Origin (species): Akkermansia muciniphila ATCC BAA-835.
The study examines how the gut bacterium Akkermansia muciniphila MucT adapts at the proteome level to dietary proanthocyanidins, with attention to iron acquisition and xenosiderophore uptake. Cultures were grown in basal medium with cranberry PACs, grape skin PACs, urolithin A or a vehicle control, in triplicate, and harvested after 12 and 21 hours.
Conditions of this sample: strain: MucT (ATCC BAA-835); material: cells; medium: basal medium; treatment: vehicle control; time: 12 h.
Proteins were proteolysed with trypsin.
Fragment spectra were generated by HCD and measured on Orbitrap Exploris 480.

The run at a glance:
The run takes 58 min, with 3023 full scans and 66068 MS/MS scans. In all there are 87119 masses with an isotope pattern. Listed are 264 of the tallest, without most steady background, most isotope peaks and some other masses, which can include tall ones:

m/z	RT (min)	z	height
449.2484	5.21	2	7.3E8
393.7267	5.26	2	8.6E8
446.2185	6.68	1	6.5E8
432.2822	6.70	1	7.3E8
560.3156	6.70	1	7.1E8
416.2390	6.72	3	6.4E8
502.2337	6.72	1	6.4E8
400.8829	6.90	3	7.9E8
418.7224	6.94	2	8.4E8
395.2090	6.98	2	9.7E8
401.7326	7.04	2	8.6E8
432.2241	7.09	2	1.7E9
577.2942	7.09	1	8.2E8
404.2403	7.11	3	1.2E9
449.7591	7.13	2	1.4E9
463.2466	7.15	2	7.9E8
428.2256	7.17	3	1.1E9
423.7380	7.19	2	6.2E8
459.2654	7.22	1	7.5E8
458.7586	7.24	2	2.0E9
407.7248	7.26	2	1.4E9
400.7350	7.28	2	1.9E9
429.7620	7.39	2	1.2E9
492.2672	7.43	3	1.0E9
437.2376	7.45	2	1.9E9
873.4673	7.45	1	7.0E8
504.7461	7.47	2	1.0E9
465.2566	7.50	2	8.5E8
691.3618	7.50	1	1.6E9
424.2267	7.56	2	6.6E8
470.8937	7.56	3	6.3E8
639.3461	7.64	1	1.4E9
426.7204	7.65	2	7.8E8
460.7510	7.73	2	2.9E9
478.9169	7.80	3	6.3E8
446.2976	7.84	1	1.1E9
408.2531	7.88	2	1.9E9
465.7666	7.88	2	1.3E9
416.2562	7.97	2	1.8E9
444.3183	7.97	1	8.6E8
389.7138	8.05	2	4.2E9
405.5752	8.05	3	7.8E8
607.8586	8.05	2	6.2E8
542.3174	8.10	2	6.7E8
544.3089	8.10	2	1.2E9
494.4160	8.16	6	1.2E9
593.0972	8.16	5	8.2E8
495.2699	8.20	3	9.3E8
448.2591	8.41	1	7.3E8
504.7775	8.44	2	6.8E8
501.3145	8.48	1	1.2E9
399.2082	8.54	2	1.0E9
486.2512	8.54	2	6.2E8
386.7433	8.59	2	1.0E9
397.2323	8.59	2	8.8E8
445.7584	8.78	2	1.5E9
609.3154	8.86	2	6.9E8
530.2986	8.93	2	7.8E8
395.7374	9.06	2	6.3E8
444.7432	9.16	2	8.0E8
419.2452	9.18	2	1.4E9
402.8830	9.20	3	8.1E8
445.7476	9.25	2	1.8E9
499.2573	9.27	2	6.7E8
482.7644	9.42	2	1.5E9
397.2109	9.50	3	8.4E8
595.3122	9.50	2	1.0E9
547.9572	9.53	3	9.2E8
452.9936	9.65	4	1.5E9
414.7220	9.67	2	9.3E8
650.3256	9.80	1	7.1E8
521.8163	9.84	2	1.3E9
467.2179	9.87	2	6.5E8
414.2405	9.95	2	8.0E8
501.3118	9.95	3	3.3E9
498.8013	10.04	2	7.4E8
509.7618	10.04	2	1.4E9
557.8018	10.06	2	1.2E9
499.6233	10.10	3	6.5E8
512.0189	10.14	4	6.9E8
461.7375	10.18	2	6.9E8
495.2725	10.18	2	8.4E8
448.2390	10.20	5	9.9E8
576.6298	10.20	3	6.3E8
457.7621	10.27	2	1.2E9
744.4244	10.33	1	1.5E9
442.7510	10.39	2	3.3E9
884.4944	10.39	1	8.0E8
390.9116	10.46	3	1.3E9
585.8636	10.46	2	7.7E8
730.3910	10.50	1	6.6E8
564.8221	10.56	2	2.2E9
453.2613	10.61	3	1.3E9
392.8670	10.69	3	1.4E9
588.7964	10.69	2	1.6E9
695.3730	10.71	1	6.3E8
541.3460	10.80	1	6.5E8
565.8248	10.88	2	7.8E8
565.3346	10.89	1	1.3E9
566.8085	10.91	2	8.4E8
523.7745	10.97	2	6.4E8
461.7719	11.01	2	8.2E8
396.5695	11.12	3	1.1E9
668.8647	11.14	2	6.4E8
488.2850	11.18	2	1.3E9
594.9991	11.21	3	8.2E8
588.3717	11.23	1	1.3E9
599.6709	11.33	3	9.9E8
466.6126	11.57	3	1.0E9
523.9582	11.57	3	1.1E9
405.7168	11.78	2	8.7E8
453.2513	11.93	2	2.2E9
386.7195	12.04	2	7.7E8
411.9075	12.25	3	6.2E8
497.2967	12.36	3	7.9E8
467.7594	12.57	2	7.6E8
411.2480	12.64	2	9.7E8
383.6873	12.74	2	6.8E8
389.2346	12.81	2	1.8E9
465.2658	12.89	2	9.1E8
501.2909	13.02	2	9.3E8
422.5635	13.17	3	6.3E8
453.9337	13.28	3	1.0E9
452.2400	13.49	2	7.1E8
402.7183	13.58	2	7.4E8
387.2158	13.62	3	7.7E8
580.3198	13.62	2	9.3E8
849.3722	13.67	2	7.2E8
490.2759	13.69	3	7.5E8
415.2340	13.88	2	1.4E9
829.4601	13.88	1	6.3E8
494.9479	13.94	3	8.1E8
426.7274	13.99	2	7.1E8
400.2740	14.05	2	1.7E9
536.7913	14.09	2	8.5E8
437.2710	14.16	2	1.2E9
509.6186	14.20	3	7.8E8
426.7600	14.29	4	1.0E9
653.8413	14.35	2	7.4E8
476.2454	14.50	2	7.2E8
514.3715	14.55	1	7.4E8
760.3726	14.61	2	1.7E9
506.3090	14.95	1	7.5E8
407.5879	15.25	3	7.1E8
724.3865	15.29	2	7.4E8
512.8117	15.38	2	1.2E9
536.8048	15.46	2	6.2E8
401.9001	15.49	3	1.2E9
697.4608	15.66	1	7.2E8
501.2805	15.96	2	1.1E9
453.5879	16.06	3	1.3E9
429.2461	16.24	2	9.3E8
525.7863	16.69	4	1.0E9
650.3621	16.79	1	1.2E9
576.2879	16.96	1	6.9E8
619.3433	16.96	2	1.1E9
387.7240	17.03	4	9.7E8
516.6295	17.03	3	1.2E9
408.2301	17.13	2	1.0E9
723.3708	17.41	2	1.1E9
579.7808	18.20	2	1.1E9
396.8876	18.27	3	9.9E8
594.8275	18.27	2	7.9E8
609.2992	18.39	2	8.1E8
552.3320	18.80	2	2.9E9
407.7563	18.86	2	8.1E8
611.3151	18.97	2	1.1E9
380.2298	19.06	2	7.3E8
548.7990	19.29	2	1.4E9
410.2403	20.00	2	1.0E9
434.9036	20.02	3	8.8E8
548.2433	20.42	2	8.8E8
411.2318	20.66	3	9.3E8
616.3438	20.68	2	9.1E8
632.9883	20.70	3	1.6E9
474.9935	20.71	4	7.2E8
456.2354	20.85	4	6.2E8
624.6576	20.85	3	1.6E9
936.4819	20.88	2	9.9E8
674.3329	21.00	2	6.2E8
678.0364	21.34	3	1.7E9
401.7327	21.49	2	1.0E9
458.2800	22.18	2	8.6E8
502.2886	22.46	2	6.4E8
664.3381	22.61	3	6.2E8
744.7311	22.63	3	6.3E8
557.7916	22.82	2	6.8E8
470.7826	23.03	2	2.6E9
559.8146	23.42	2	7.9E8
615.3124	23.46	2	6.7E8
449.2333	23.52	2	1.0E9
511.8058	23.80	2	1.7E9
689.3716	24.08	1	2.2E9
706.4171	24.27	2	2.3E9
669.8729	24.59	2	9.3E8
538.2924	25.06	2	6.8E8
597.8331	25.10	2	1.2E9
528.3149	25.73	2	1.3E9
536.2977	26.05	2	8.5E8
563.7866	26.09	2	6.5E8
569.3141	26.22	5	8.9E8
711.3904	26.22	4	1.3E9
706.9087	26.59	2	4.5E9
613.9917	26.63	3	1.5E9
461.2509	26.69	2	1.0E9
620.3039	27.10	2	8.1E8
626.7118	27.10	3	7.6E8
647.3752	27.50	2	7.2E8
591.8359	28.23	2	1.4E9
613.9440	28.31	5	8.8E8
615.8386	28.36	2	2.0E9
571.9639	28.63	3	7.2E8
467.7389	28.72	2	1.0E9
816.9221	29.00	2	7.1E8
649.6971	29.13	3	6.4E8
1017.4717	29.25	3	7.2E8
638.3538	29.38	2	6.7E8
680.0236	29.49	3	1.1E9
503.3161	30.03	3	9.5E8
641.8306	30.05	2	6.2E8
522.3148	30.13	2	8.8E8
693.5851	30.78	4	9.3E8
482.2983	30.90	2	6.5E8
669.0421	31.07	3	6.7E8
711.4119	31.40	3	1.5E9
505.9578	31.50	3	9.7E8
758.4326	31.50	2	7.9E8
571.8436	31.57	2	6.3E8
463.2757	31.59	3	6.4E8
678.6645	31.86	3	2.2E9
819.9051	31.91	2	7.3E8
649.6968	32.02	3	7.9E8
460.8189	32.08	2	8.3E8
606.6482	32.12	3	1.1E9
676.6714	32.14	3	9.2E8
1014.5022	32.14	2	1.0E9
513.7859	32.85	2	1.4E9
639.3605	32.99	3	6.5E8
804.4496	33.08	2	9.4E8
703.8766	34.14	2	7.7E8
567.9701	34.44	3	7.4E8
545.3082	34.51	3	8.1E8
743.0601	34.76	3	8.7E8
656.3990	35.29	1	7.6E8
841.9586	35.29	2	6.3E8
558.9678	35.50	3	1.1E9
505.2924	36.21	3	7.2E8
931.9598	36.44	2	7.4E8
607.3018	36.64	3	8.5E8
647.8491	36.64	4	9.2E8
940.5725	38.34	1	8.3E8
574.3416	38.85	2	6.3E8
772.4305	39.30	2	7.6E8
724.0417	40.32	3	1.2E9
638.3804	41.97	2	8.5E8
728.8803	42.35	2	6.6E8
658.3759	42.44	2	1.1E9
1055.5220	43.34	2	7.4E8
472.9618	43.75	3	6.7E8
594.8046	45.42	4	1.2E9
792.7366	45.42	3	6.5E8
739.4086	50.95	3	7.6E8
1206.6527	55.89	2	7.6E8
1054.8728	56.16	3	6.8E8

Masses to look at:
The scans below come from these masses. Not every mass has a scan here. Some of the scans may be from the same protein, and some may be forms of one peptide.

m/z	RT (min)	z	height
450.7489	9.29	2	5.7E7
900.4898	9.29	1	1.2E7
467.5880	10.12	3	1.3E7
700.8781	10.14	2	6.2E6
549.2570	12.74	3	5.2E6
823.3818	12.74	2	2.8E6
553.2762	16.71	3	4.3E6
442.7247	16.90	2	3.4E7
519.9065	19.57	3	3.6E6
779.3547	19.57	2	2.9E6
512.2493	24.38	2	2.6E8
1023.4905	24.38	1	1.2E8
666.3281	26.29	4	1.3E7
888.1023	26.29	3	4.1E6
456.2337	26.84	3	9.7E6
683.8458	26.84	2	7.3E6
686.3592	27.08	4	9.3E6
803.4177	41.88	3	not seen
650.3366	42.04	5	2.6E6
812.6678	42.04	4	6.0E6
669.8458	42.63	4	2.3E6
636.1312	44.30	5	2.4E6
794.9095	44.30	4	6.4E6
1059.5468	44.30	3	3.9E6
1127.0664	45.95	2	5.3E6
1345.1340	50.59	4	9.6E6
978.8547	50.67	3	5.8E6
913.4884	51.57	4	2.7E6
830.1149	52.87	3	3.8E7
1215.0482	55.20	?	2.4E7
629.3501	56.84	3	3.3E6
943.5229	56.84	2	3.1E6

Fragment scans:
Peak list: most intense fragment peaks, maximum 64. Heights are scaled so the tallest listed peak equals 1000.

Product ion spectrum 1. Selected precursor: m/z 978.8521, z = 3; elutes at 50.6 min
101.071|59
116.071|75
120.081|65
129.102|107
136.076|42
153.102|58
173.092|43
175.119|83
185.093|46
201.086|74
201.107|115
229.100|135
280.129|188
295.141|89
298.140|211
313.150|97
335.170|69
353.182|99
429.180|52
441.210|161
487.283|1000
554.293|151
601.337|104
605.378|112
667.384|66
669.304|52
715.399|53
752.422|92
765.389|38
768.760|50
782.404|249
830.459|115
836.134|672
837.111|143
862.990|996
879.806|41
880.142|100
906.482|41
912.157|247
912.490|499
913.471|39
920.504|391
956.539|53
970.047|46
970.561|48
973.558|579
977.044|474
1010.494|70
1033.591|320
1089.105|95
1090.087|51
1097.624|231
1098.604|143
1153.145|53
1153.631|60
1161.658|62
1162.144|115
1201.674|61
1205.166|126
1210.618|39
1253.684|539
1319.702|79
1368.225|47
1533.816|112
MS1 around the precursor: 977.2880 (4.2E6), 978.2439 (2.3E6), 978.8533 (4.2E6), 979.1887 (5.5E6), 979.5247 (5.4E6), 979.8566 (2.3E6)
Annotated peaks: 101.071: immonium Q; 120.081: immonium F; 173.092: a(2); 175.119: y(1); 185.093: PS internal; 201.086: b(2); 201.107: PM-CO internal; 229.100: PM internal; 280.129: b(3)-H2O; 295.141: PSQ-H2O internal; 298.140: b(3); 313.150: PSQ internal; 429.180: b(4); 441.210: PSQQ internal; 487.283: y(8) 2+; 554.293: PSQQL internal; 601.337: y(10) 2+; 605.378: y(5); 669.304: PMPSQQ internal; 715.399: y(12) 2+; 862.990: y(15) 2+; 879.806: y(23) 3+; 880.142: y(23) 3+ M+1; 912.157: y(24) 3+; 912.490: y(24) 3+ M+1; 920.504: y(16) 2+; 956.539: y(8)-NH3; 973.558: y(8); 977.044: y(17) 2+; 1033.591: y(18) 2+; 1089.105: y(19)-NH3 2+; 1097.624: y(19) 2+; 1153.145: y(20)-NH3 2+; 1161.658: y(20) 2+; 1201.674: y(10); 1205.166: y(21) 2+; 1253.684: y(22) 2+
Suggested sequence: EAPMPSQQLLDPVVLDLDPRDFAVIR
Match confidence: 99%
Source protein: DNA mismatch repair protein MutL (mutL, B2ULE2)

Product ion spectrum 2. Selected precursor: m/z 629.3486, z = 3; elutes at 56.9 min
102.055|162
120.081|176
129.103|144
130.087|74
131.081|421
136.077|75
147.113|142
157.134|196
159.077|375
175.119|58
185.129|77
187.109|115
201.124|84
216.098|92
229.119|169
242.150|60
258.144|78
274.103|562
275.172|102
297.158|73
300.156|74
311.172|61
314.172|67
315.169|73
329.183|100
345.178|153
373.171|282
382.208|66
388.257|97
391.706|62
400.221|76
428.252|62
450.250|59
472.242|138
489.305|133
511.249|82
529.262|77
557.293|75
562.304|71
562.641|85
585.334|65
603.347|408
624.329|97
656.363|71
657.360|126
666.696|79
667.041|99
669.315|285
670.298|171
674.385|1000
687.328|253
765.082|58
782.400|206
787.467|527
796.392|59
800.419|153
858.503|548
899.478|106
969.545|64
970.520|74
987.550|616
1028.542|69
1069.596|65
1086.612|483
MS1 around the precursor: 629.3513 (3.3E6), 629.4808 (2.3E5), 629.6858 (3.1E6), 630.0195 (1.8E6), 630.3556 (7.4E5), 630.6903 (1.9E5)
Annotated peaks: 102.055: immonium E; 129.103: y(1)-H2O; 130.087: y(1)-NH3; 131.081: a(2); 147.113: y(1); 157.134: AI-CO internal; 159.077: b(2); 185.129: AI internal; 201.124: VE-CO internal; 216.098: NT internal; 229.119: VE internal; 242.150: LQ internal; 258.144: y(2)-NH3; 274.103: b(3); 275.172: y(2); 297.158: VNT-H2O internal; 300.156: VEA internal; 314.172: DVV internal; 315.169: VNT internal; 329.183: y(6)-NH3 2+; 345.178: a(4); 373.171: b(4); 388.257: y(3); 400.221: IANT internal; 428.252: VNTI internal; 472.242: b(5); 489.305: y(4); 585.334: y(5)-H2O; 603.347: y(5); 656.363: y(6)-H2O; 657.360: y(6)-NH3; 669.315: b(7)-H2O; 670.298: b(7)-NH3; 674.385: y(6); 687.328: b(7); 782.400: b(8)-H2O; 787.467: y(7); 800.419: b(8); 858.503: y(8); 899.478: b(9); 969.545: y(9)-H2O; 970.520: y(9)-NH3; 987.550: y(9); 1028.542: b(10); 1069.596: y(10)-NH3; 1086.612: y(10)
Suggested sequence: SADVVNTIVEAIANTLQK
Match confidence: 99%
Source protein: DNA mismatch repair protein MutL (mutL, B2ULE2)

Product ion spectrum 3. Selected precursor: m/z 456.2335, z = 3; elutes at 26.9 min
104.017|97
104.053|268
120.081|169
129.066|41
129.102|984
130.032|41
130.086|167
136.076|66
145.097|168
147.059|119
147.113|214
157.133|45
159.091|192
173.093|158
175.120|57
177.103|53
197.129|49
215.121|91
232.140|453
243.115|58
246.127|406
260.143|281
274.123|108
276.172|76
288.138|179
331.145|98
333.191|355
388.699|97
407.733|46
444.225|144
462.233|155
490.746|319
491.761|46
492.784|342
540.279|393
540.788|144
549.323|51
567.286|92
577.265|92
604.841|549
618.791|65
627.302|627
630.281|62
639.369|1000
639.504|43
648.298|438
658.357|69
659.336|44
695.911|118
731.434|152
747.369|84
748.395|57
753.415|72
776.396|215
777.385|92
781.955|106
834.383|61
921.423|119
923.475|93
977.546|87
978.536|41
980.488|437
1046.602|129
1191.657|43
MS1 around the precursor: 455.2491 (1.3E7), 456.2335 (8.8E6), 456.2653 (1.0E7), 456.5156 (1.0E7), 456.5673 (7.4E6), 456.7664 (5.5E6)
Annotated peaks: 120.081: immonium F; 129.102: y(1)-H2O; 130.086: y(1)-NH3; 147.113: y(1); 159.091: immonium W; 246.127: C(+71.04)V-CO internal; 260.143: a(2); 274.123: C(+71.04)V internal; 276.172: FK internal; 288.138: b(2); 331.145: C(+71.04)VG internal; 333.191: y(2); 388.699: y(6) 2+; 444.225: b(4); 462.233: y(3); 490.746: y(8) 2+; 540.279: y(9) 2+; 577.265: y(4); 618.791: y(10)-NH3 2+; 627.302: y(10) 2+; 630.281: y(5)-H2O; 648.298: y(5); 776.396: y(6); 923.475: y(7); 980.488: y(8)
Suggested sequence: IC(+71.04)VGFKADEWK
Match confidence: 90%
Source protein: Arsenate reductase and related (Amuc_0237, B2UMD1)

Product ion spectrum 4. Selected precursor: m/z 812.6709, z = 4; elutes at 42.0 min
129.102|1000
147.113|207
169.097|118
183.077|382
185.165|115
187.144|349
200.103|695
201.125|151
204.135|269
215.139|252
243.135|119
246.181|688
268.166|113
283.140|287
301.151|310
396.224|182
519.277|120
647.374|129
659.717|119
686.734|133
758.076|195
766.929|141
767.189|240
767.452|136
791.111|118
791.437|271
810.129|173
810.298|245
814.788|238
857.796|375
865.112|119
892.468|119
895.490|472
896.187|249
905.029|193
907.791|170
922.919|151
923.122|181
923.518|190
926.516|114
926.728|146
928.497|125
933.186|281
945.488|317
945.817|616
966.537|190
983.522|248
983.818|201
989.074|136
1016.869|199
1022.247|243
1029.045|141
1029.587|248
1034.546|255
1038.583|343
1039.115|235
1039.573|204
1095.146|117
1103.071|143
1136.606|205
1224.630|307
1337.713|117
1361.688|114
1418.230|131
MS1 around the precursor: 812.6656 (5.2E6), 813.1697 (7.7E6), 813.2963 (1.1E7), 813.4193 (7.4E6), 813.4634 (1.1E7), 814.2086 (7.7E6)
Annotated peaks: 129.102: y(1)-H2O; 147.113: y(1); 183.077: b(2)-NH3; 200.103: b(2); 204.135: y(2); 283.140: b(3)-H2O; 301.151: b(3); 396.224: b(4)-H2O; 519.277: y(5); 647.374: y(6); 907.791: y(22) 3+; 923.518: y(8); 928.497: y(15) 2+; 945.488: y(23) 3+; 945.817: y(23) 3+ M+1; 1016.869: y(25) 3+; 1034.546: y(17) 2+; 1103.071: y(18) 2+; 1224.630: y(10); 1337.713: y(11)
Suggested sequence: AQTIIENC(+71.04)VHPDYKNILWDYLKLSDGK
Match confidence: 70%
Source protein: Succinate CoA transferase (Amuc_0206, B2UMA1), if the peptide is right

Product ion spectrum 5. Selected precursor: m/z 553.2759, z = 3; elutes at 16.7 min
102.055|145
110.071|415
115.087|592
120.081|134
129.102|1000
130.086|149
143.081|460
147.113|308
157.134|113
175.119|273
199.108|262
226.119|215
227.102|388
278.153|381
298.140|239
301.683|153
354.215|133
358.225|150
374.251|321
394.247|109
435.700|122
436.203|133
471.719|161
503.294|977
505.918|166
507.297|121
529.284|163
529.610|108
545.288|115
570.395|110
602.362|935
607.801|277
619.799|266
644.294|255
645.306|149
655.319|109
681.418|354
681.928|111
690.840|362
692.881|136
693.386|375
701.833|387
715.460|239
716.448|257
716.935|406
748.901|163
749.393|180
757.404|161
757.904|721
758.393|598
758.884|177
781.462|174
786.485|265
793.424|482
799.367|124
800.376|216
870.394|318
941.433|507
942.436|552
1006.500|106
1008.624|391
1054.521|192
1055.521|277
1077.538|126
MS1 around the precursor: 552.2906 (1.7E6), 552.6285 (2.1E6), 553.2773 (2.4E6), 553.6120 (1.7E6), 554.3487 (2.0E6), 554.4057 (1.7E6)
Annotated peaks: 102.055: immonium E; 110.071: immonium H; 115.087: a(2); 129.102: y(1)-H2O; 130.086: y(1)-NH3; 143.081: b(2); 147.113: y(1); 278.153: y(2); 505.918: y(14) 3+; 607.801: y(11) 2+; 690.840: b(14) 2+; 701.833: y(13) 2+; 1006.500: y(9); 1077.538: y(10)
Suggested sequence: AALGMHAELARSGDMK
Match confidence: 90%
Source protein: Succinate CoA transferase (Amuc_0206, B2UMA1)
Probable co-eluting peptide: AAETRDPEALVEKAR (3+, m/z 552.63): 175.119: y(1); 374.251: y(3); 503.294: y(4); 602.362: y(5); 786.485: y(7); 870.394: b(8); 941.433: b(9); 1054.521: b(10)

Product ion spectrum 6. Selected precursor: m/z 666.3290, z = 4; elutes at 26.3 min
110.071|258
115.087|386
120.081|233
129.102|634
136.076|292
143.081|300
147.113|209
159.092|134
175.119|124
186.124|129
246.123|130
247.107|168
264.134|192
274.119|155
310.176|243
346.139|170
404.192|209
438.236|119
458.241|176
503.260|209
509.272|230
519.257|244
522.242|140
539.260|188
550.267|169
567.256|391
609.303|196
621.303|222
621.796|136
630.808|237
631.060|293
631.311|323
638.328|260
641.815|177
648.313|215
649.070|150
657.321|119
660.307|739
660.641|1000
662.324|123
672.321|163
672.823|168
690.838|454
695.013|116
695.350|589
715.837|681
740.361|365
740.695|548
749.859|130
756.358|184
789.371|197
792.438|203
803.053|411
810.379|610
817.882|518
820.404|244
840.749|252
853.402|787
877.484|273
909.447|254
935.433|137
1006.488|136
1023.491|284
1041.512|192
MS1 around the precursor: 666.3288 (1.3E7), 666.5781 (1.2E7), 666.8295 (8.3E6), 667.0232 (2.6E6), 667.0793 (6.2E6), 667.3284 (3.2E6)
Relative to scan 5, this peptide measures about 1004.48 Da heavier. Recurring here: scan 5's b(2), b(14) 2+ and y(1). Moved by the same mass, divided by the ion's charge: scan 5's y(14) 3+ to 840.749 (y(22) 3+ here).
Annotated peaks: 110.071: immonium H; 115.087: a(2); 129.102: y(1)-H2O; 136.076: immonium Y; 143.081: b(2); 147.113: y(1); 159.092: immonium W; 310.176: y(2); 438.236: y(3); 509.272: y(4); 630.808: y(22) 4+; 631.060: y(22) 4+ M+1; 631.311: y(22) 4+ M+2; 641.815: y(10) 2+; 690.838: b(14) 2+; 695.350: y(5); 740.361: y(19) 3+; 740.695: y(19) 3+ M+1; 756.358: b(15) 2+; 803.053: y(21) 3+; 810.379: y(6); 820.404: b(16) 2+; 840.749: y(22) 3+; 909.447: y(7); 1023.491: y(8); 1041.512: y(18) 2+
Suggested sequence: AALGMHAELARSGDMKNVDWAQYK
Match confidence: 99%
Source protein: Succinate CoA transferase (Amuc_0206, B2UMA1)

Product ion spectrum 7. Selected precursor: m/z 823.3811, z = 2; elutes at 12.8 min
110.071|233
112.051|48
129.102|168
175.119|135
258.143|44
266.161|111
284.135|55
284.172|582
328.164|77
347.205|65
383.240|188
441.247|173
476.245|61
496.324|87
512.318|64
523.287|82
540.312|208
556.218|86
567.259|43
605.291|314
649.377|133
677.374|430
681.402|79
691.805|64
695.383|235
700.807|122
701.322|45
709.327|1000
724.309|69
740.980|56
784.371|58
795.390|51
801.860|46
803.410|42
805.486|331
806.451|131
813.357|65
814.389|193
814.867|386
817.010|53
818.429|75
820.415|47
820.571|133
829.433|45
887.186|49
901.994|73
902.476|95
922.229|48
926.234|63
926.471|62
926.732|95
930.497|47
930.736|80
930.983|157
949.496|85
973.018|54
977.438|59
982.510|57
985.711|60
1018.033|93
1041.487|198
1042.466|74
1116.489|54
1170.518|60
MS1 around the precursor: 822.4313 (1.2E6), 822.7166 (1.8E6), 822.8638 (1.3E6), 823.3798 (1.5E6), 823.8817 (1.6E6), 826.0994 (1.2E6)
Annotated peaks: 110.071: immonium H; 175.119: y(1); 347.205: y(3); 476.245: y(4); 567.259: y(9) 2+; 605.291: y(5); 691.805: b(11)-H2O 2+; 700.807: b(11) 2+; 709.327: y(11) 2+; 814.389: parent-H2O 2+; 814.867: parent-NH3 2+; 1041.487: b(8); 1116.489: y(9)-NH3; 1170.518: b(9)
Suggested sequence: LDFHRQEDEETAR
Match confidence: 99%
Source protein: DNA mismatch repair protein MutL (mutL, B2ULE2)

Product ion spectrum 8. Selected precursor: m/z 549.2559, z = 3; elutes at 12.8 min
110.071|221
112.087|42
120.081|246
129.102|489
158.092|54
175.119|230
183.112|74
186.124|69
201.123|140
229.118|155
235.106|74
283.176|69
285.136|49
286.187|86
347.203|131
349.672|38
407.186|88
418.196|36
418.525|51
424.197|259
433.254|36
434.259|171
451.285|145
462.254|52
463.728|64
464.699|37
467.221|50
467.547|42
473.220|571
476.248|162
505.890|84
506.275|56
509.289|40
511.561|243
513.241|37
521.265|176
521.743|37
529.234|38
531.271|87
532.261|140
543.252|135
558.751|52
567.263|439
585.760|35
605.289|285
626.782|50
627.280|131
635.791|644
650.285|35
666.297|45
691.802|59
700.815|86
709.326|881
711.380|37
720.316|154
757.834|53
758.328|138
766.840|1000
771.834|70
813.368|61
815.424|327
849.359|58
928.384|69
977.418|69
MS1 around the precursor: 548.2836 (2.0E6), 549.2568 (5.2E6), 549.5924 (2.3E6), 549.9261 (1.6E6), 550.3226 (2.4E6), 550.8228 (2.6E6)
The same neutral mass as scan 7, in a different charge state and at about the same time. Shared peaks include that scan's b(11) 2+, y(1), y(3), y(4), y(5), y(9) 2+ and y(11) 2+.
Annotated peaks: 110.071: immonium H; 112.087: immonium R-NH3; 120.081: immonium F; 158.092: y(1)-NH3; 175.119: y(1); 201.123: a(2); 229.118: b(2); 285.136: FH internal; 347.203: y(3); 424.197: y(10) 3+; 463.728: b(7) 2+; 473.220: y(11) 3+; 476.248: y(4); 511.561: y(12) 3+; 513.241: b(4); 529.234: RQED internal; 543.252: parent-H2O 3+; 558.751: y(9)-NH3 2+; 567.263: y(9) 2+; 585.760: b(9) 2+; 605.289: y(5); 626.782: y(10)-H2O 2+; 627.280: y(10)-NH3 2+; 635.791: y(10) 2+; 650.285: b(10) 2+; 691.802: b(11)-H2O 2+; 700.815: b(11) 2+; 709.326: y(11) 2+; 720.316: y(6); 757.834: y(12)-H2O 2+; 758.328: y(12)-NH3 2+; 766.840: y(12) 2+; 849.359: y(7); 977.418: y(8)
Suggested sequence: LDFHRQEDEETAR
Match confidence: 99%
Source protein: DNA mismatch repair protein MutL (mutL, B2ULE2)

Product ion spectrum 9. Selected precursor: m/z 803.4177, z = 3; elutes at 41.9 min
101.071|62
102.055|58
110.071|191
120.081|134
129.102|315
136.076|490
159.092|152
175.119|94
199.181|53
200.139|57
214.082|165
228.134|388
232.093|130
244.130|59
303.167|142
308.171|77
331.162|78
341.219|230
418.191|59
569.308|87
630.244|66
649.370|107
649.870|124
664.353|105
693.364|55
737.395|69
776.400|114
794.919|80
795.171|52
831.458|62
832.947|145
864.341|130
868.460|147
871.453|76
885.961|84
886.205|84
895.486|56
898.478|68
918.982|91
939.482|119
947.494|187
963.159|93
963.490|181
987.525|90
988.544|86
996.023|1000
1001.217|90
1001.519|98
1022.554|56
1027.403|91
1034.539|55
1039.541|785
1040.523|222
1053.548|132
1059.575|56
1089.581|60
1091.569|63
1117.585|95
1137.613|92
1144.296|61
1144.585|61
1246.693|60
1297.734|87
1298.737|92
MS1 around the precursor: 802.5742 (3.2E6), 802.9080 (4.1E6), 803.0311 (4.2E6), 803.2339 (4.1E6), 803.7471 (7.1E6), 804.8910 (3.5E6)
Annotated peaks: 102.055: immonium E; 120.081: immonium F; 136.076: immonium Y; 175.119: y(1); 214.082: b(3)-H2O; 232.093: b(3); 244.130: SGV internal; 303.167: a(4); 331.162: b(4); 418.191: b(5); 569.308: y(9) 2+; 776.400: y(13) 2+; 832.947: y(14) 2+; 868.460: y(15) 2+; 918.982: y(16) 2+; 947.494: y(17) 2+; 996.023: y(18) 2+; 1039.541: y(19) 2+; 1117.585: y(21) 2+; 1137.613: y(9)
Suggested sequence: SSGVSPGTAIEVADLFYNTPARR
Match confidence: 90%
Source protein: DNA mismatch repair protein MutL (mutL, B2ULE2)

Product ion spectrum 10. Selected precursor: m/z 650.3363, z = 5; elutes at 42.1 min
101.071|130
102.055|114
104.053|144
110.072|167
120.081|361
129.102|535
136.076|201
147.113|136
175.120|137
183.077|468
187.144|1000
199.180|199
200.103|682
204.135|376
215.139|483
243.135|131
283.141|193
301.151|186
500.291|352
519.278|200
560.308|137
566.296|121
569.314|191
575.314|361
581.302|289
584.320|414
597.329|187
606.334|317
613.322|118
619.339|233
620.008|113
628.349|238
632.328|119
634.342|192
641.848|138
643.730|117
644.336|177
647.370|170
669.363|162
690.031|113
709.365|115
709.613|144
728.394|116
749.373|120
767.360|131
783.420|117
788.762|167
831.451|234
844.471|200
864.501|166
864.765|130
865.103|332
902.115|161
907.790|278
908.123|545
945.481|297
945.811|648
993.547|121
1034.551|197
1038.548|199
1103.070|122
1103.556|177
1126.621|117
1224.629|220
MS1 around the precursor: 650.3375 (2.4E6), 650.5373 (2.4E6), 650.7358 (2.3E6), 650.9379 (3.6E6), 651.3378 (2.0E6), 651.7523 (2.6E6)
Annotated peaks: 101.071: immonium Q; 102.055: immonium E; 110.072: immonium H; 129.102: y(1)-H2O; 136.076: immonium Y; 147.113: y(1); 183.077: b(2)-NH3; 200.103: b(2); 204.135: y(2); 283.141: b(3)-H2O; 301.151: b(3); 519.278: y(5); 619.339: y(15) 3+; 647.370: y(6); 669.363: y(11) 2+; 690.031: y(17) 3+; 864.765: y(21) 3+; 865.103: y(21) 3+ M+1; 907.790: y(22) 3+; 908.123: y(22) 3+ M+1; 945.481: y(23) 3+; 945.811: y(23) 3+ M+1; 1034.551: y(17) 2+; 1038.548: y(9); 1103.070: y(18) 2+; 1224.629: y(10)
Suggested sequence: AQTIIENC(+71.04)VHPDYKNILWDYLKLSDGK
Match confidence: 65%
Source protein: Succinate CoA transferase (Amuc_0206, B2UMA1), if the peptide is right

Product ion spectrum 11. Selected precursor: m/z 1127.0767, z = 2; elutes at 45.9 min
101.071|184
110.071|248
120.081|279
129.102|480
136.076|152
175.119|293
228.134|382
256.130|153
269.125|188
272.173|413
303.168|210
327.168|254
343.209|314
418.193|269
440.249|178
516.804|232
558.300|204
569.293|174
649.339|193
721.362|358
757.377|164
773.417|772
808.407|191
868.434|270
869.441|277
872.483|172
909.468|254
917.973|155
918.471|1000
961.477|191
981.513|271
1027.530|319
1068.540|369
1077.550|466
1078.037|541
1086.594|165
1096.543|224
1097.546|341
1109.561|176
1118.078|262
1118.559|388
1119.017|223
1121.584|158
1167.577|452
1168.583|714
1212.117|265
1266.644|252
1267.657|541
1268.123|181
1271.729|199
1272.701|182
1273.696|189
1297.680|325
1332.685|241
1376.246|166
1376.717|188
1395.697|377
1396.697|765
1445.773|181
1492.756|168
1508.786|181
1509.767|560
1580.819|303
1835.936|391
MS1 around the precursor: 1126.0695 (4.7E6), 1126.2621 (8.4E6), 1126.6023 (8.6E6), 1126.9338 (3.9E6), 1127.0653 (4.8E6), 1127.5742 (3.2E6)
Annotated peaks: 120.081: immonium F; 136.076: immonium Y; 175.119: y(1); 256.130: PGT internal; 327.168: PGTA internal; 343.209: y(3); 418.193: b(5); 440.249: PGTAI internal; 558.300: y(5); 569.293: PGTAIE internal; 721.362: y(6); 868.434: y(7); 869.441: y(16) 2+; 909.468: y(17)-NH3 2+; 917.973: y(17) 2+; 918.471: y(17) 2+ M+1; 961.477: y(18) 2+; 981.513: y(8); 1096.543: y(9); 1097.546: y(9) M+1; 1167.577: y(10); 1168.583: y(10) M+1; 1266.644: y(11); 1267.657: y(11) M+1; 1395.697: y(12); 1396.697: y(12) M+1; 1508.786: y(13)
Suggested sequence: SSGVSPGTAIEVADLFYNTPAR as its M+1 isotope
Match confidence: 90%
Source protein: DNA mismatch repair protein MutL (mutL, B2ULE2)

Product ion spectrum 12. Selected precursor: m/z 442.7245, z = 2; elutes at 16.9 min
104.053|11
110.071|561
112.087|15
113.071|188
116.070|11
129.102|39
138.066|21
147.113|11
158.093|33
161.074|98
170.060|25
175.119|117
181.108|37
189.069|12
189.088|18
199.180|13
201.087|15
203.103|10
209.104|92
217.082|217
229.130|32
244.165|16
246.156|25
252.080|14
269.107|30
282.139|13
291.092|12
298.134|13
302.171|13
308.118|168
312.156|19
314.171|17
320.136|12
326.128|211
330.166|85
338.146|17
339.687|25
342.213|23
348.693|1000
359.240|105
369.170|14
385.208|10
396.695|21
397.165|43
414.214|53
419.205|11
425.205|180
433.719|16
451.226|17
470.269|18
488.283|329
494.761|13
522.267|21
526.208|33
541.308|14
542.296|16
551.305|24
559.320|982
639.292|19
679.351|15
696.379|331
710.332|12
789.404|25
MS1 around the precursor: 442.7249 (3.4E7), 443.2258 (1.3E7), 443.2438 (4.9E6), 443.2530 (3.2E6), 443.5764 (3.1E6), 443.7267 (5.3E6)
Annotated peaks: 104.053: immonium M; 110.071: immonium H; 112.087: immonium R-NH3; 158.093: y(1)-NH3; 161.074: a(2); 175.119: y(1); 181.108: HA-CO internal; 189.069: b(2); 201.087: AE internal; 209.104: HA internal; 229.130: y(2)-NH3; 246.156: y(2); 269.107: MH internal; 298.134: a(3); 308.118: b(3)-H2O; 314.171: AEL internal; 320.136: HAE-H2O internal; 326.128: b(3); 338.146: HAE internal; 339.687: y(6)-H2O 2+; 342.213: y(3)-NH3; 348.693: y(6) 2+; 359.240: y(3); 369.170: a(4); 385.208: AELA internal; 397.165: b(4); 414.214: y(7) 2+; 433.719: parent-H2O 2+; 451.226: HAEL internal; 470.269: y(4)-H2O; 488.283: y(4); 526.208: b(5); 541.308: y(5)-H2O; 542.296: y(5)-NH3; 559.320: y(5); 639.292: b(6); 679.351: y(6)-NH3; 696.379: y(6); 710.332: b(7)
Suggested sequence: GMHAELAR
Match confidence: 99%
Source protein: Succinate CoA transferase (Amuc_0206, B2UMA1)

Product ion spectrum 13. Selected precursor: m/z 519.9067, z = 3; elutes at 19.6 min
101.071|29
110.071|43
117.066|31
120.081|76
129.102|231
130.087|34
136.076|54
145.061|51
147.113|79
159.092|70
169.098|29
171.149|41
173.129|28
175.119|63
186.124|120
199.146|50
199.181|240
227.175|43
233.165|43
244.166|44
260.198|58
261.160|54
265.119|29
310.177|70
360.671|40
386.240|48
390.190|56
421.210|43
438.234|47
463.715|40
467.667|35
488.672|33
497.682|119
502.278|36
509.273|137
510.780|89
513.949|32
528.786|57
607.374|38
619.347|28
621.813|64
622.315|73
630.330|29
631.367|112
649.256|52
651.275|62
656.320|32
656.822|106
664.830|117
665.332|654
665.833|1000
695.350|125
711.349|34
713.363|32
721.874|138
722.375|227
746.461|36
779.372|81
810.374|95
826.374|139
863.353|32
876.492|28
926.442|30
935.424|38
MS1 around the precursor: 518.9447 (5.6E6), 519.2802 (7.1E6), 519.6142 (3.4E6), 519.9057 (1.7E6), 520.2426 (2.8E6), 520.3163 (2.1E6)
Against scan 6, this peptide measures about 1104.59 Da lighter. The peaks in common include that scan's y(1), y(2), y(3), y(4), y(5) and y(6).
Annotated peaks: 101.071: immonium Q; 117.066: a(2); 129.102: y(1)-H2O; 130.087: y(1)-NH3; 136.076: immonium Y; 145.061: b(2); 147.113: y(1); 159.092: immonium W; 310.177: y(2); 421.210: y(3)-NH3; 438.234: y(3); 509.273: y(4); 649.256: b(6); 695.350: y(5); 810.374: y(6); 863.353: b(8)
Suggested sequence: SGDM(+15.99)KNVDWAQYK
Match confidence: 99%
Source protein: Succinate CoA transferase (Amuc_0206, B2UMA1)

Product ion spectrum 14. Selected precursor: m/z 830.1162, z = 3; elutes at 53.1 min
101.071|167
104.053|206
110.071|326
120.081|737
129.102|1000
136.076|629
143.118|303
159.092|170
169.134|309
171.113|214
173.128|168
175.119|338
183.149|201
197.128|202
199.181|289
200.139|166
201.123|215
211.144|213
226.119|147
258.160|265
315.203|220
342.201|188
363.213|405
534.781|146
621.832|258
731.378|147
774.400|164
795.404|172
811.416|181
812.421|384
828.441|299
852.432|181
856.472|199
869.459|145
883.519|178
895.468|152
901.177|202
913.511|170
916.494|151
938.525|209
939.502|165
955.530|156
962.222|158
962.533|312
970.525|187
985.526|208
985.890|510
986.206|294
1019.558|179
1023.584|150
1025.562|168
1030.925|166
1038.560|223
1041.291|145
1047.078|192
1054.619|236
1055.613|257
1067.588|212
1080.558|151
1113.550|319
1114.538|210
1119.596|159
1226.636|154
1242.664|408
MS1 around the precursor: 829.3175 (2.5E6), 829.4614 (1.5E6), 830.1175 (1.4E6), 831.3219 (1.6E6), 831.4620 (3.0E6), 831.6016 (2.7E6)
Annotated peaks: no assignments
Suggested sequence: unassigned

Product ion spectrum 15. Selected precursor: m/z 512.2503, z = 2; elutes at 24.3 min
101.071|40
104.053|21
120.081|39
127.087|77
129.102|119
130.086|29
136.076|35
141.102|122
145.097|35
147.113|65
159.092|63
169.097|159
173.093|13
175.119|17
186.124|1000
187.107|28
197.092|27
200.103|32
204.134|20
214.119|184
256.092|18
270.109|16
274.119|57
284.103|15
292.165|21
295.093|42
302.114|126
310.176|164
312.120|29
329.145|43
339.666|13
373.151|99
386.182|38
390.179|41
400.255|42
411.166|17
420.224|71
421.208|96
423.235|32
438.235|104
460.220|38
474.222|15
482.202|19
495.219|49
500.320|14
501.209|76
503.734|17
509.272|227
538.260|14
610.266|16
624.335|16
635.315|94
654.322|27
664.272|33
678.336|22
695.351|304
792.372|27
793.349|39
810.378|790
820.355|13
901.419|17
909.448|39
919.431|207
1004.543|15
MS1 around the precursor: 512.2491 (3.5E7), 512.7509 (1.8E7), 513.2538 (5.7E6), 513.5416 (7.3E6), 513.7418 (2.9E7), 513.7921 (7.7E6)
Compared with scan 6, the neutral mass is about 1638.80 Da lighter. The peaks in common include that scan's y(1), y(2), y(3), y(4), y(5), y(6) and y(7).
Annotated peaks: 101.071: immonium Q; 129.102: y(1)-H2O; 130.086: y(1)-NH3; 136.076: immonium Y; 147.113: y(1); 159.092: immonium W; 186.124: a(2); 197.092: b(2)-NH3; 200.103: AQ internal; 214.119: b(2); 274.119: DW-CO internal; 292.165: y(2)-H2O; 302.114: DW internal; 310.176: y(2); 312.120: b(3)-NH3; 329.145: b(3); 339.666: y(5)-NH3 2+; 373.151: DWA internal; 386.182: WAQ internal; 420.224: y(3)-H2O; 421.208: y(3)-NH3; 438.235: y(3); 501.209: DWAQ internal; 503.734: parent-NH3 2+; 509.272: y(4); 695.351: y(5); 792.372: y(6)-H2O; 793.349: y(6)-NH3; 810.378: y(6); 909.448: y(7)
Suggested sequence: NVDWAQYK
Match confidence: 99%
Source protein: Succinate CoA transferase (Amuc_0206, B2UMA1)
Probable co-eluting peptide: NAKEPNMLPDTFR (3+, m/z 511.59): 175.119: y(1); 423.235: y(3); 538.260: y(4); 635.315: y(5); 654.322: b(6)

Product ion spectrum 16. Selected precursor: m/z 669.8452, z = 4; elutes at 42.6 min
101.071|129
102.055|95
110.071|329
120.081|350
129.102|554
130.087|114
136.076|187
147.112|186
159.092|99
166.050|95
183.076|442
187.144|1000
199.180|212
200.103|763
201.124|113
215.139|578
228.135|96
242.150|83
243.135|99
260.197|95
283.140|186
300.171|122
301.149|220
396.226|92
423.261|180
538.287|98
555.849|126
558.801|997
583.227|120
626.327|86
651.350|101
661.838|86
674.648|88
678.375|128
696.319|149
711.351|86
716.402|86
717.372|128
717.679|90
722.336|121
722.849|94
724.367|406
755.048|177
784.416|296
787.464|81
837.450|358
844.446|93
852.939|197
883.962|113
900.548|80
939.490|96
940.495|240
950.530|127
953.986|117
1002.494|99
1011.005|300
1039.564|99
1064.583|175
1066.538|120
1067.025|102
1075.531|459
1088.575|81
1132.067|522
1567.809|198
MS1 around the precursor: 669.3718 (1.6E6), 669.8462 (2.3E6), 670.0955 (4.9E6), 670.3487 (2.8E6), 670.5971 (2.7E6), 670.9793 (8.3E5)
Annotated peaks: 101.071: immonium Q; 102.055: immonium E; 110.071: immonium H; 129.102: y(1)-H2O; 130.087: y(1)-NH3; 136.076: immonium Y; 147.112: y(1); 159.092: immonium W; 183.076: b(2)-NH3; 187.144: TI-CO internal; 200.103: b(2); 215.139: TI internal; 228.135: NI internal; 243.135: IE internal; 260.197: y(2); 283.140: b(3)-H2O; 300.171: LW internal; 301.149: b(3); 396.226: b(4)-H2O; 423.261: y(3); 538.287: y(4); 678.375: y(10) 2+; 724.367: y(5); 755.048: y(18) 3+; 784.416: y(12) 2+; 837.450: y(6); 852.939: y(13) 2+; 950.530: y(7); 953.986: y(15) 2+; 1002.494: y(16)-NH3 2+; 1011.005: y(16) 2+; 1064.583: y(8); 1067.025: y(17)-NH3 2+; 1075.531: y(17) 2+; 1132.067: y(18) 2+; 1567.809: y(12)
Suggested sequence: AQTIIENCVHPDYKNILWDYLK
Match confidence: 99%
Source protein: Succinate CoA transferase (Amuc_0206, B2UMA1)

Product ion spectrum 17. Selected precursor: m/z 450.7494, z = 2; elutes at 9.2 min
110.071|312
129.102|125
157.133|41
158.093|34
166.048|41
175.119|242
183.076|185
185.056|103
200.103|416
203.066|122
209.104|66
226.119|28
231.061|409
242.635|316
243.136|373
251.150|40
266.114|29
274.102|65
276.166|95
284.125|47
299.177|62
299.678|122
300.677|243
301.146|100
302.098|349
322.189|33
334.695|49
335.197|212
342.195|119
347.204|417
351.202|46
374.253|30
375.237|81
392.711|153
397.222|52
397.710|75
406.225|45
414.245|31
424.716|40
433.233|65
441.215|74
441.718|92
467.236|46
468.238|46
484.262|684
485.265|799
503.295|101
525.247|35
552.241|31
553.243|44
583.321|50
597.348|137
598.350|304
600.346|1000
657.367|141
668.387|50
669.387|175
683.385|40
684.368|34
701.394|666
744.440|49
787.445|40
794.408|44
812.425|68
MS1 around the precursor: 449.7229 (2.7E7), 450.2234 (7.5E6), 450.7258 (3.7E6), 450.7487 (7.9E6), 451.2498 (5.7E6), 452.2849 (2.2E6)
Annotated peaks: 158.093: y(1)-NH3; 175.119: y(1); 183.076: b(2)-NH3; 200.103: b(2); 284.125: b(3)-NH3; 300.677: y(5) 2+; 342.195: y(6)-H2O 2+; 351.202: y(6) 2+; 375.237: y(3); 406.225: y(7)-H2O 2+; 503.295: y(4); 583.321: y(5)-NH3; 600.346: y(5); 683.385: y(6)-H2O; 684.368: y(6)-NH3; 701.394: y(6); 812.425: y(7)-NH3
Suggested sequence: AQTPQSIR
Match confidence: 99%
Source protein: Succinate CoA transferase (Amuc_0206, B2UMA1)

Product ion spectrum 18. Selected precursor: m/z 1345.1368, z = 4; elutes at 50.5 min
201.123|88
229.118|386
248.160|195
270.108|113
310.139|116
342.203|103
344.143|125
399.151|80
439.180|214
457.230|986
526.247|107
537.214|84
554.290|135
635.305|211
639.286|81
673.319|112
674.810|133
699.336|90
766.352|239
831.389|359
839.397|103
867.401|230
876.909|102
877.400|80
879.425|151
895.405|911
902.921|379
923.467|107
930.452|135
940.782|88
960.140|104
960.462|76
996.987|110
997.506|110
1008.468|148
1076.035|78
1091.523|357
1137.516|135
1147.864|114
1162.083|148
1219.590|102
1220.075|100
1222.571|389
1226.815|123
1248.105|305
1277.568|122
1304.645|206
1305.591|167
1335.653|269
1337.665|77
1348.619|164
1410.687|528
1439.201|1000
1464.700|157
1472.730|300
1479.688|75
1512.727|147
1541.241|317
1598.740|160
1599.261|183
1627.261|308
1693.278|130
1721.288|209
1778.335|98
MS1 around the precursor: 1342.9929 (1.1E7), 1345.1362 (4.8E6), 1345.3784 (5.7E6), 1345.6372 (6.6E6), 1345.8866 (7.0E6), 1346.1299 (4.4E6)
Annotated peaks: no assignments
Suggested sequence: unidentified

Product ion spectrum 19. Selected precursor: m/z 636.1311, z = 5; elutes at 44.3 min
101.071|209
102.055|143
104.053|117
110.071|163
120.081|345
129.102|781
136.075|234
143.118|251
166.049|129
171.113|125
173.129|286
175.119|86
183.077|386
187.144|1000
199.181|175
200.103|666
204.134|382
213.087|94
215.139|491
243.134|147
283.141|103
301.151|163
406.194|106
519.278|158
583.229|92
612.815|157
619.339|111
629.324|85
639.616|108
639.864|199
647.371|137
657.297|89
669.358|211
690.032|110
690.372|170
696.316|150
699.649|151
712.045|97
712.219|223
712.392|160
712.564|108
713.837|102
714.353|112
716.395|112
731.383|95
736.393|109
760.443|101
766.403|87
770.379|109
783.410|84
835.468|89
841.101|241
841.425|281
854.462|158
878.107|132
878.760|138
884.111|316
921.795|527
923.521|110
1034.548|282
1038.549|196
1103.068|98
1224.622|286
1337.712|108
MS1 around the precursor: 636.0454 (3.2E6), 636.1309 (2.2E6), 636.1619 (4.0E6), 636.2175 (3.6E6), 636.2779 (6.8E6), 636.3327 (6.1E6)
Relative to scan 16, this peptide measures about 500.27 Da heavier. Recurring here: scan 16's b(2) and b(3). Moved by the same mass: that scan's y(1) to 647.371 (y(6) here), y(3) to 923.521 (y(8) here), y(4) to 1038.549 (y(9) here), y(5) to 1224.622 (y(10) here), y(6) to 1337.712 (y(11) here).
Annotated peaks: 101.071: immonium Q; 102.055: immonium E; 110.071: immonium H; 129.102: y(1)-H2O; 136.075: immonium Y; 183.077: b(2)-NH3; 187.144: TI-CO internal; 200.103: b(2); 204.134: y(2); 213.087: PD internal; 215.139: TI internal; 243.134: IE internal; 283.141: b(3)-H2O; 301.151: b(3); 406.194: y(4); 519.278: y(5); 612.815: y(10) 2+; 619.339: y(15) 3+; 647.371: y(6); 669.358: y(11) 2+; 690.032: y(17) 3+; 690.372: y(17) 3+ M+1; 841.101: y(21) 3+; 884.111: y(22) 3+; 921.795: y(23) 3+; 923.521: y(8); 1034.548: y(17) 2+; 1038.549: y(9); 1103.068: y(18) 2+; 1224.622: y(10); 1337.712: y(11)
Suggested sequence: AQTIIENCVHPDYKNILWDYLKLSDGK
Match confidence: 99%
Source protein: Succinate CoA transferase (Amuc_0206, B2UMA1)

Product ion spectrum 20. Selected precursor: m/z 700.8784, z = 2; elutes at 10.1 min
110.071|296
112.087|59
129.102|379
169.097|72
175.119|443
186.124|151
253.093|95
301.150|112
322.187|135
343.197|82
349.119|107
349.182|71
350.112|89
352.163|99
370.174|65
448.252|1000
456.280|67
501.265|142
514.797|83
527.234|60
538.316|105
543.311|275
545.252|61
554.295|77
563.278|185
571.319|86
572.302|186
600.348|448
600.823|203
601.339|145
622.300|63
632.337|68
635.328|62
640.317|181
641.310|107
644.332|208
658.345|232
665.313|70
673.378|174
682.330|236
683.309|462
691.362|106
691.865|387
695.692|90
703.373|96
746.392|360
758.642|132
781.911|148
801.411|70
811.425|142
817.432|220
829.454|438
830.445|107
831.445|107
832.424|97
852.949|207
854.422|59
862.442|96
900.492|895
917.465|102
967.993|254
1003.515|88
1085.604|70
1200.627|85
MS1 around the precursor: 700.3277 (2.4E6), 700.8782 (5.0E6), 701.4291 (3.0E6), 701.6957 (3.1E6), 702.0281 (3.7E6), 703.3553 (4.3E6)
Annotated peaks: 112.087: immonium R-NH3; 175.119: y(1); 301.150: DGK internal; 501.265: b(5); 514.797: y(9) 2+; 543.311: y(10) 2+; 554.295: b(6)-H2O; 572.302: b(6); 600.348: y(5); 600.823: y(11) 2+; 635.328: y(12)-H2O 2+; 644.332: y(12) 2+; 691.865: parent-H2O 2+; 801.411: b(8); 829.454: y(7); 900.492: y(8); 1085.604: y(10); 1200.627: y(11)
Suggested sequence: LSDGKAQTPQSIR
Match confidence: 99%
Source protein: Succinate CoA transferase (Amuc_0206, B2UMA1)

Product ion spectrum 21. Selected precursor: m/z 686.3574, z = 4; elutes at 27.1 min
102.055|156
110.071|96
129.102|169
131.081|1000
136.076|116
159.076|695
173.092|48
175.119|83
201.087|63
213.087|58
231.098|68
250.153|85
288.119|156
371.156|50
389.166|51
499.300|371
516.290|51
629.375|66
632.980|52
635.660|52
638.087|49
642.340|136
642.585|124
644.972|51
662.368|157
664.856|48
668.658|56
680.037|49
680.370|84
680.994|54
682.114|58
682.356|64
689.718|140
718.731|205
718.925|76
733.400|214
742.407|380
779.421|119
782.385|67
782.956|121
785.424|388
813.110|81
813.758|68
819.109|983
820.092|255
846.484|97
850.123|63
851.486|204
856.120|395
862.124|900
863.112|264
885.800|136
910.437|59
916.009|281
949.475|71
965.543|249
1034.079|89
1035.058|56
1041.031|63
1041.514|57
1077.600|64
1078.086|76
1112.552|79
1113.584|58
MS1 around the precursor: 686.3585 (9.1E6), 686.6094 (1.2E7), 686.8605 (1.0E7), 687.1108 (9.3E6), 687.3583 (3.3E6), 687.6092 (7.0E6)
Annotated peaks: 102.055: immonium E; 110.071: immonium H; 131.081: a(2); 136.076: immonium Y; 159.076: b(2); 173.092: AE-CO internal; 175.119: y(1); 201.087: AE internal; 213.087: ET-H2O internal; 231.098: ET internal; 250.153: y(4) 2+; 288.119: b(3); 371.156: b(4)-H2O; 389.166: b(4); 499.300: y(4); 632.980: b(17) 3+; 662.368: y(5); 689.718: y(17) 3+; 718.731: y(18) 3+; 718.925: y(12) 2+; 733.400: y(6); 742.407: y(19) 3+; 782.956: y(13) 2+; 785.424: y(20) 3+; 819.109: y(21) 3+; 846.484: y(7); 851.486: y(14) 2+; 862.124: y(22) 3+; 885.800: y(23) 3+; 916.009: y(15) 2+; 965.543: y(16) 2+; 1034.079: y(17) 2+; 1041.031: b(19) 2+; 1077.600: y(18) 2+
Suggested sequence: SAETEASHVEHQIRLHALAYPQVR
Match confidence: 85%
Competing matches: SAETEASHVEHQLRLHALAYPQVR (prob. 15%)
The I/L forms fit the peaks equally well.
Source protein: DNA mismatch repair protein MutL (mutL, B2ULE2)

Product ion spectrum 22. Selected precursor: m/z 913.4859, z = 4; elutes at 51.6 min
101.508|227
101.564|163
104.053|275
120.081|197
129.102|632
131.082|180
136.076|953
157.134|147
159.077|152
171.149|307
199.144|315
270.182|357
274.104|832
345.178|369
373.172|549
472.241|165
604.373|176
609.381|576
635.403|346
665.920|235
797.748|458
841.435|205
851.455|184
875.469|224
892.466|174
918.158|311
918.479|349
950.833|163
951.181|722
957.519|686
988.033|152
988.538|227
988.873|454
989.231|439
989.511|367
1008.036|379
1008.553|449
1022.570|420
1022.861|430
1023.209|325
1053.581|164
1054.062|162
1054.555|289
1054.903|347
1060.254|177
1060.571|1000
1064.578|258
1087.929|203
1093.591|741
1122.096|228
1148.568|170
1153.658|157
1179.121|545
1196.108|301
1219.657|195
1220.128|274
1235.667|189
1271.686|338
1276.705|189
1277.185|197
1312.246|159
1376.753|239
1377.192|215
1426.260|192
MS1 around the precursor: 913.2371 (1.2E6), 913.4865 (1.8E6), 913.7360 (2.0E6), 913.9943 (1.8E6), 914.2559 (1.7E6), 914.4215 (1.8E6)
Annotated peaks: 131.082: a(2); 159.077: b(2); 274.104: b(3); 345.178: a(4); 373.172: b(4); 472.241: b(5); 950.833: y(26) 3+; 988.538: y(27) 3+; 988.873: y(27) 3+ M+1; 1008.553: b(29) 3+; 1219.657: y(22) 2+
Suggested sequence: SADVVNTIVEAIANTLQKHARQEIHAAAAPEPER as its M+1 isotope
Match confidence: 45%
Competing matches: SADVVNTIVEAIAN(+0.98)TLQKHARQEIHAAAAPEPER (prob. 10%)
Deamidation and a 13C precursor both add about 1 Da.
Source protein: DNA mismatch repair protein MutL (mutL, B2ULE2), if the peptide is right

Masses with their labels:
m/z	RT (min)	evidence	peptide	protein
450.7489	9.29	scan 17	AQTPQSIR	Succinate CoA transferase (B2UMA1)
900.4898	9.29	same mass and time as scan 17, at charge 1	AQTPQSIR	Succinate CoA transferase (B2UMA1)
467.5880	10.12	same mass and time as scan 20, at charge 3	LSDGKAQTPQSIR	Succinate CoA transferase (B2UMA1)
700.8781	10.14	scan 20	LSDGKAQTPQSIR	Succinate CoA transferase (B2UMA1)
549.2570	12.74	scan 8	LDFHRQEDEETAR	mutL
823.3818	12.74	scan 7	LDFHRQEDEETAR	mutL
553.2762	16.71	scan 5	AALGMHAELARSGDMK	Succinate CoA transferase (B2UMA1)
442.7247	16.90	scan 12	GMHAELAR	Succinate CoA transferase (B2UMA1)
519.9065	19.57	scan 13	SGDM(+15.99)KNVDWAQYK	Succinate CoA transferase (B2UMA1)
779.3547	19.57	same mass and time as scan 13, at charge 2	SGDM(+15.99)KNVDWAQYK	Succinate CoA transferase (B2UMA1)
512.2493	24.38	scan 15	NVDWAQYK	Succinate CoA transferase (B2UMA1)
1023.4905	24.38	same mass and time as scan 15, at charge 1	NVDWAQYK	Succinate CoA transferase (B2UMA1)
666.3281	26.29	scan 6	AALGMHAELARSGDMKNVDWAQYK	Succinate CoA transferase (B2UMA1)
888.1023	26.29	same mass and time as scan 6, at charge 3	AALGMHAELARSGDMKNVDWAQYK	Succinate CoA transferase (B2UMA1)
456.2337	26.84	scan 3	IC(+71.04)VGFKADEWK	Arsenate reductase and related (B2UMD1)
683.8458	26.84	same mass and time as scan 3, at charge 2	IC(+71.04)VGFKADEWK	Arsenate reductase and related (B2UMD1)
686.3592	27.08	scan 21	SAETEASHVEHQIRLHALAYPQVR	mutL
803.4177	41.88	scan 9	SSGVSPGTAIEVADLFYNTPARR	mutL
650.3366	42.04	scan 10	AQTIIENC(+71.04)VHPDYKNILWDYLKLSDGK (uncertain)	Succinate CoA transferase (B2UMA1), if the peptide is right
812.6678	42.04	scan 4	AQTIIENC(+71.04)VHPDYKNILWDYLKLSDGK (uncertain)	Succinate CoA transferase (B2UMA1), if the peptide is right
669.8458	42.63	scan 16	AQTIIENCVHPDYKNILWDYLK	Succinate CoA transferase (B2UMA1)
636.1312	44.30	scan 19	AQTIIENCVHPDYKNILWDYLKLSDGK	Succinate CoA transferase (B2UMA1)
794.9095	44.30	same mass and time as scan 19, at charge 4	AQTIIENCVHPDYKNILWDYLKLSDGK	Succinate CoA transferase (B2UMA1)
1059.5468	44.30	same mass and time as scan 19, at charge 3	AQTIIENCVHPDYKNILWDYLKLSDGK	Succinate CoA transferase (B2UMA1)
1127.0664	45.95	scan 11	SSGVSPGTAIEVADLFYNTPAR as its M+1 isotope	mutL
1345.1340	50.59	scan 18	no label	-
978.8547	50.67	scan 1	EAPMPSQQLLDPVVLDLDPRDFAVIR	mutL
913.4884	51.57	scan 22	SADVVNTIVEAIANTLQKHARQEIHAAAAPEPER as its M+1 isotope (only a guess)	mutL, if the peptide is right
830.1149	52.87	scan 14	no label	-
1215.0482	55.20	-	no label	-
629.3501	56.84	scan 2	SADVVNTIVEAIANTLQK	mutL
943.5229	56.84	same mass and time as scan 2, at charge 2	SADVVNTIVEAIANTLQK	mutL

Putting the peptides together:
- Scans 1, 2, 7, 8, 9, 11 and 21: 6 peptides of DNA mismatch repair protein MutL (mutL, B2ULE2). These scans cover residues 136-158, 163-186, 311-328, 418-430 and 487-512 of its 633 residues. Scan 22 may belong here too.
- Scans 5, 6, 12, 13, 15, 16, 17, 19 and 20: 9 peptides of Succinate CoA transferase (Amuc_0206, B2UMA1). These scans cover residues 440-498 of its 498 residues. Scans 4 and 10 may belong here too.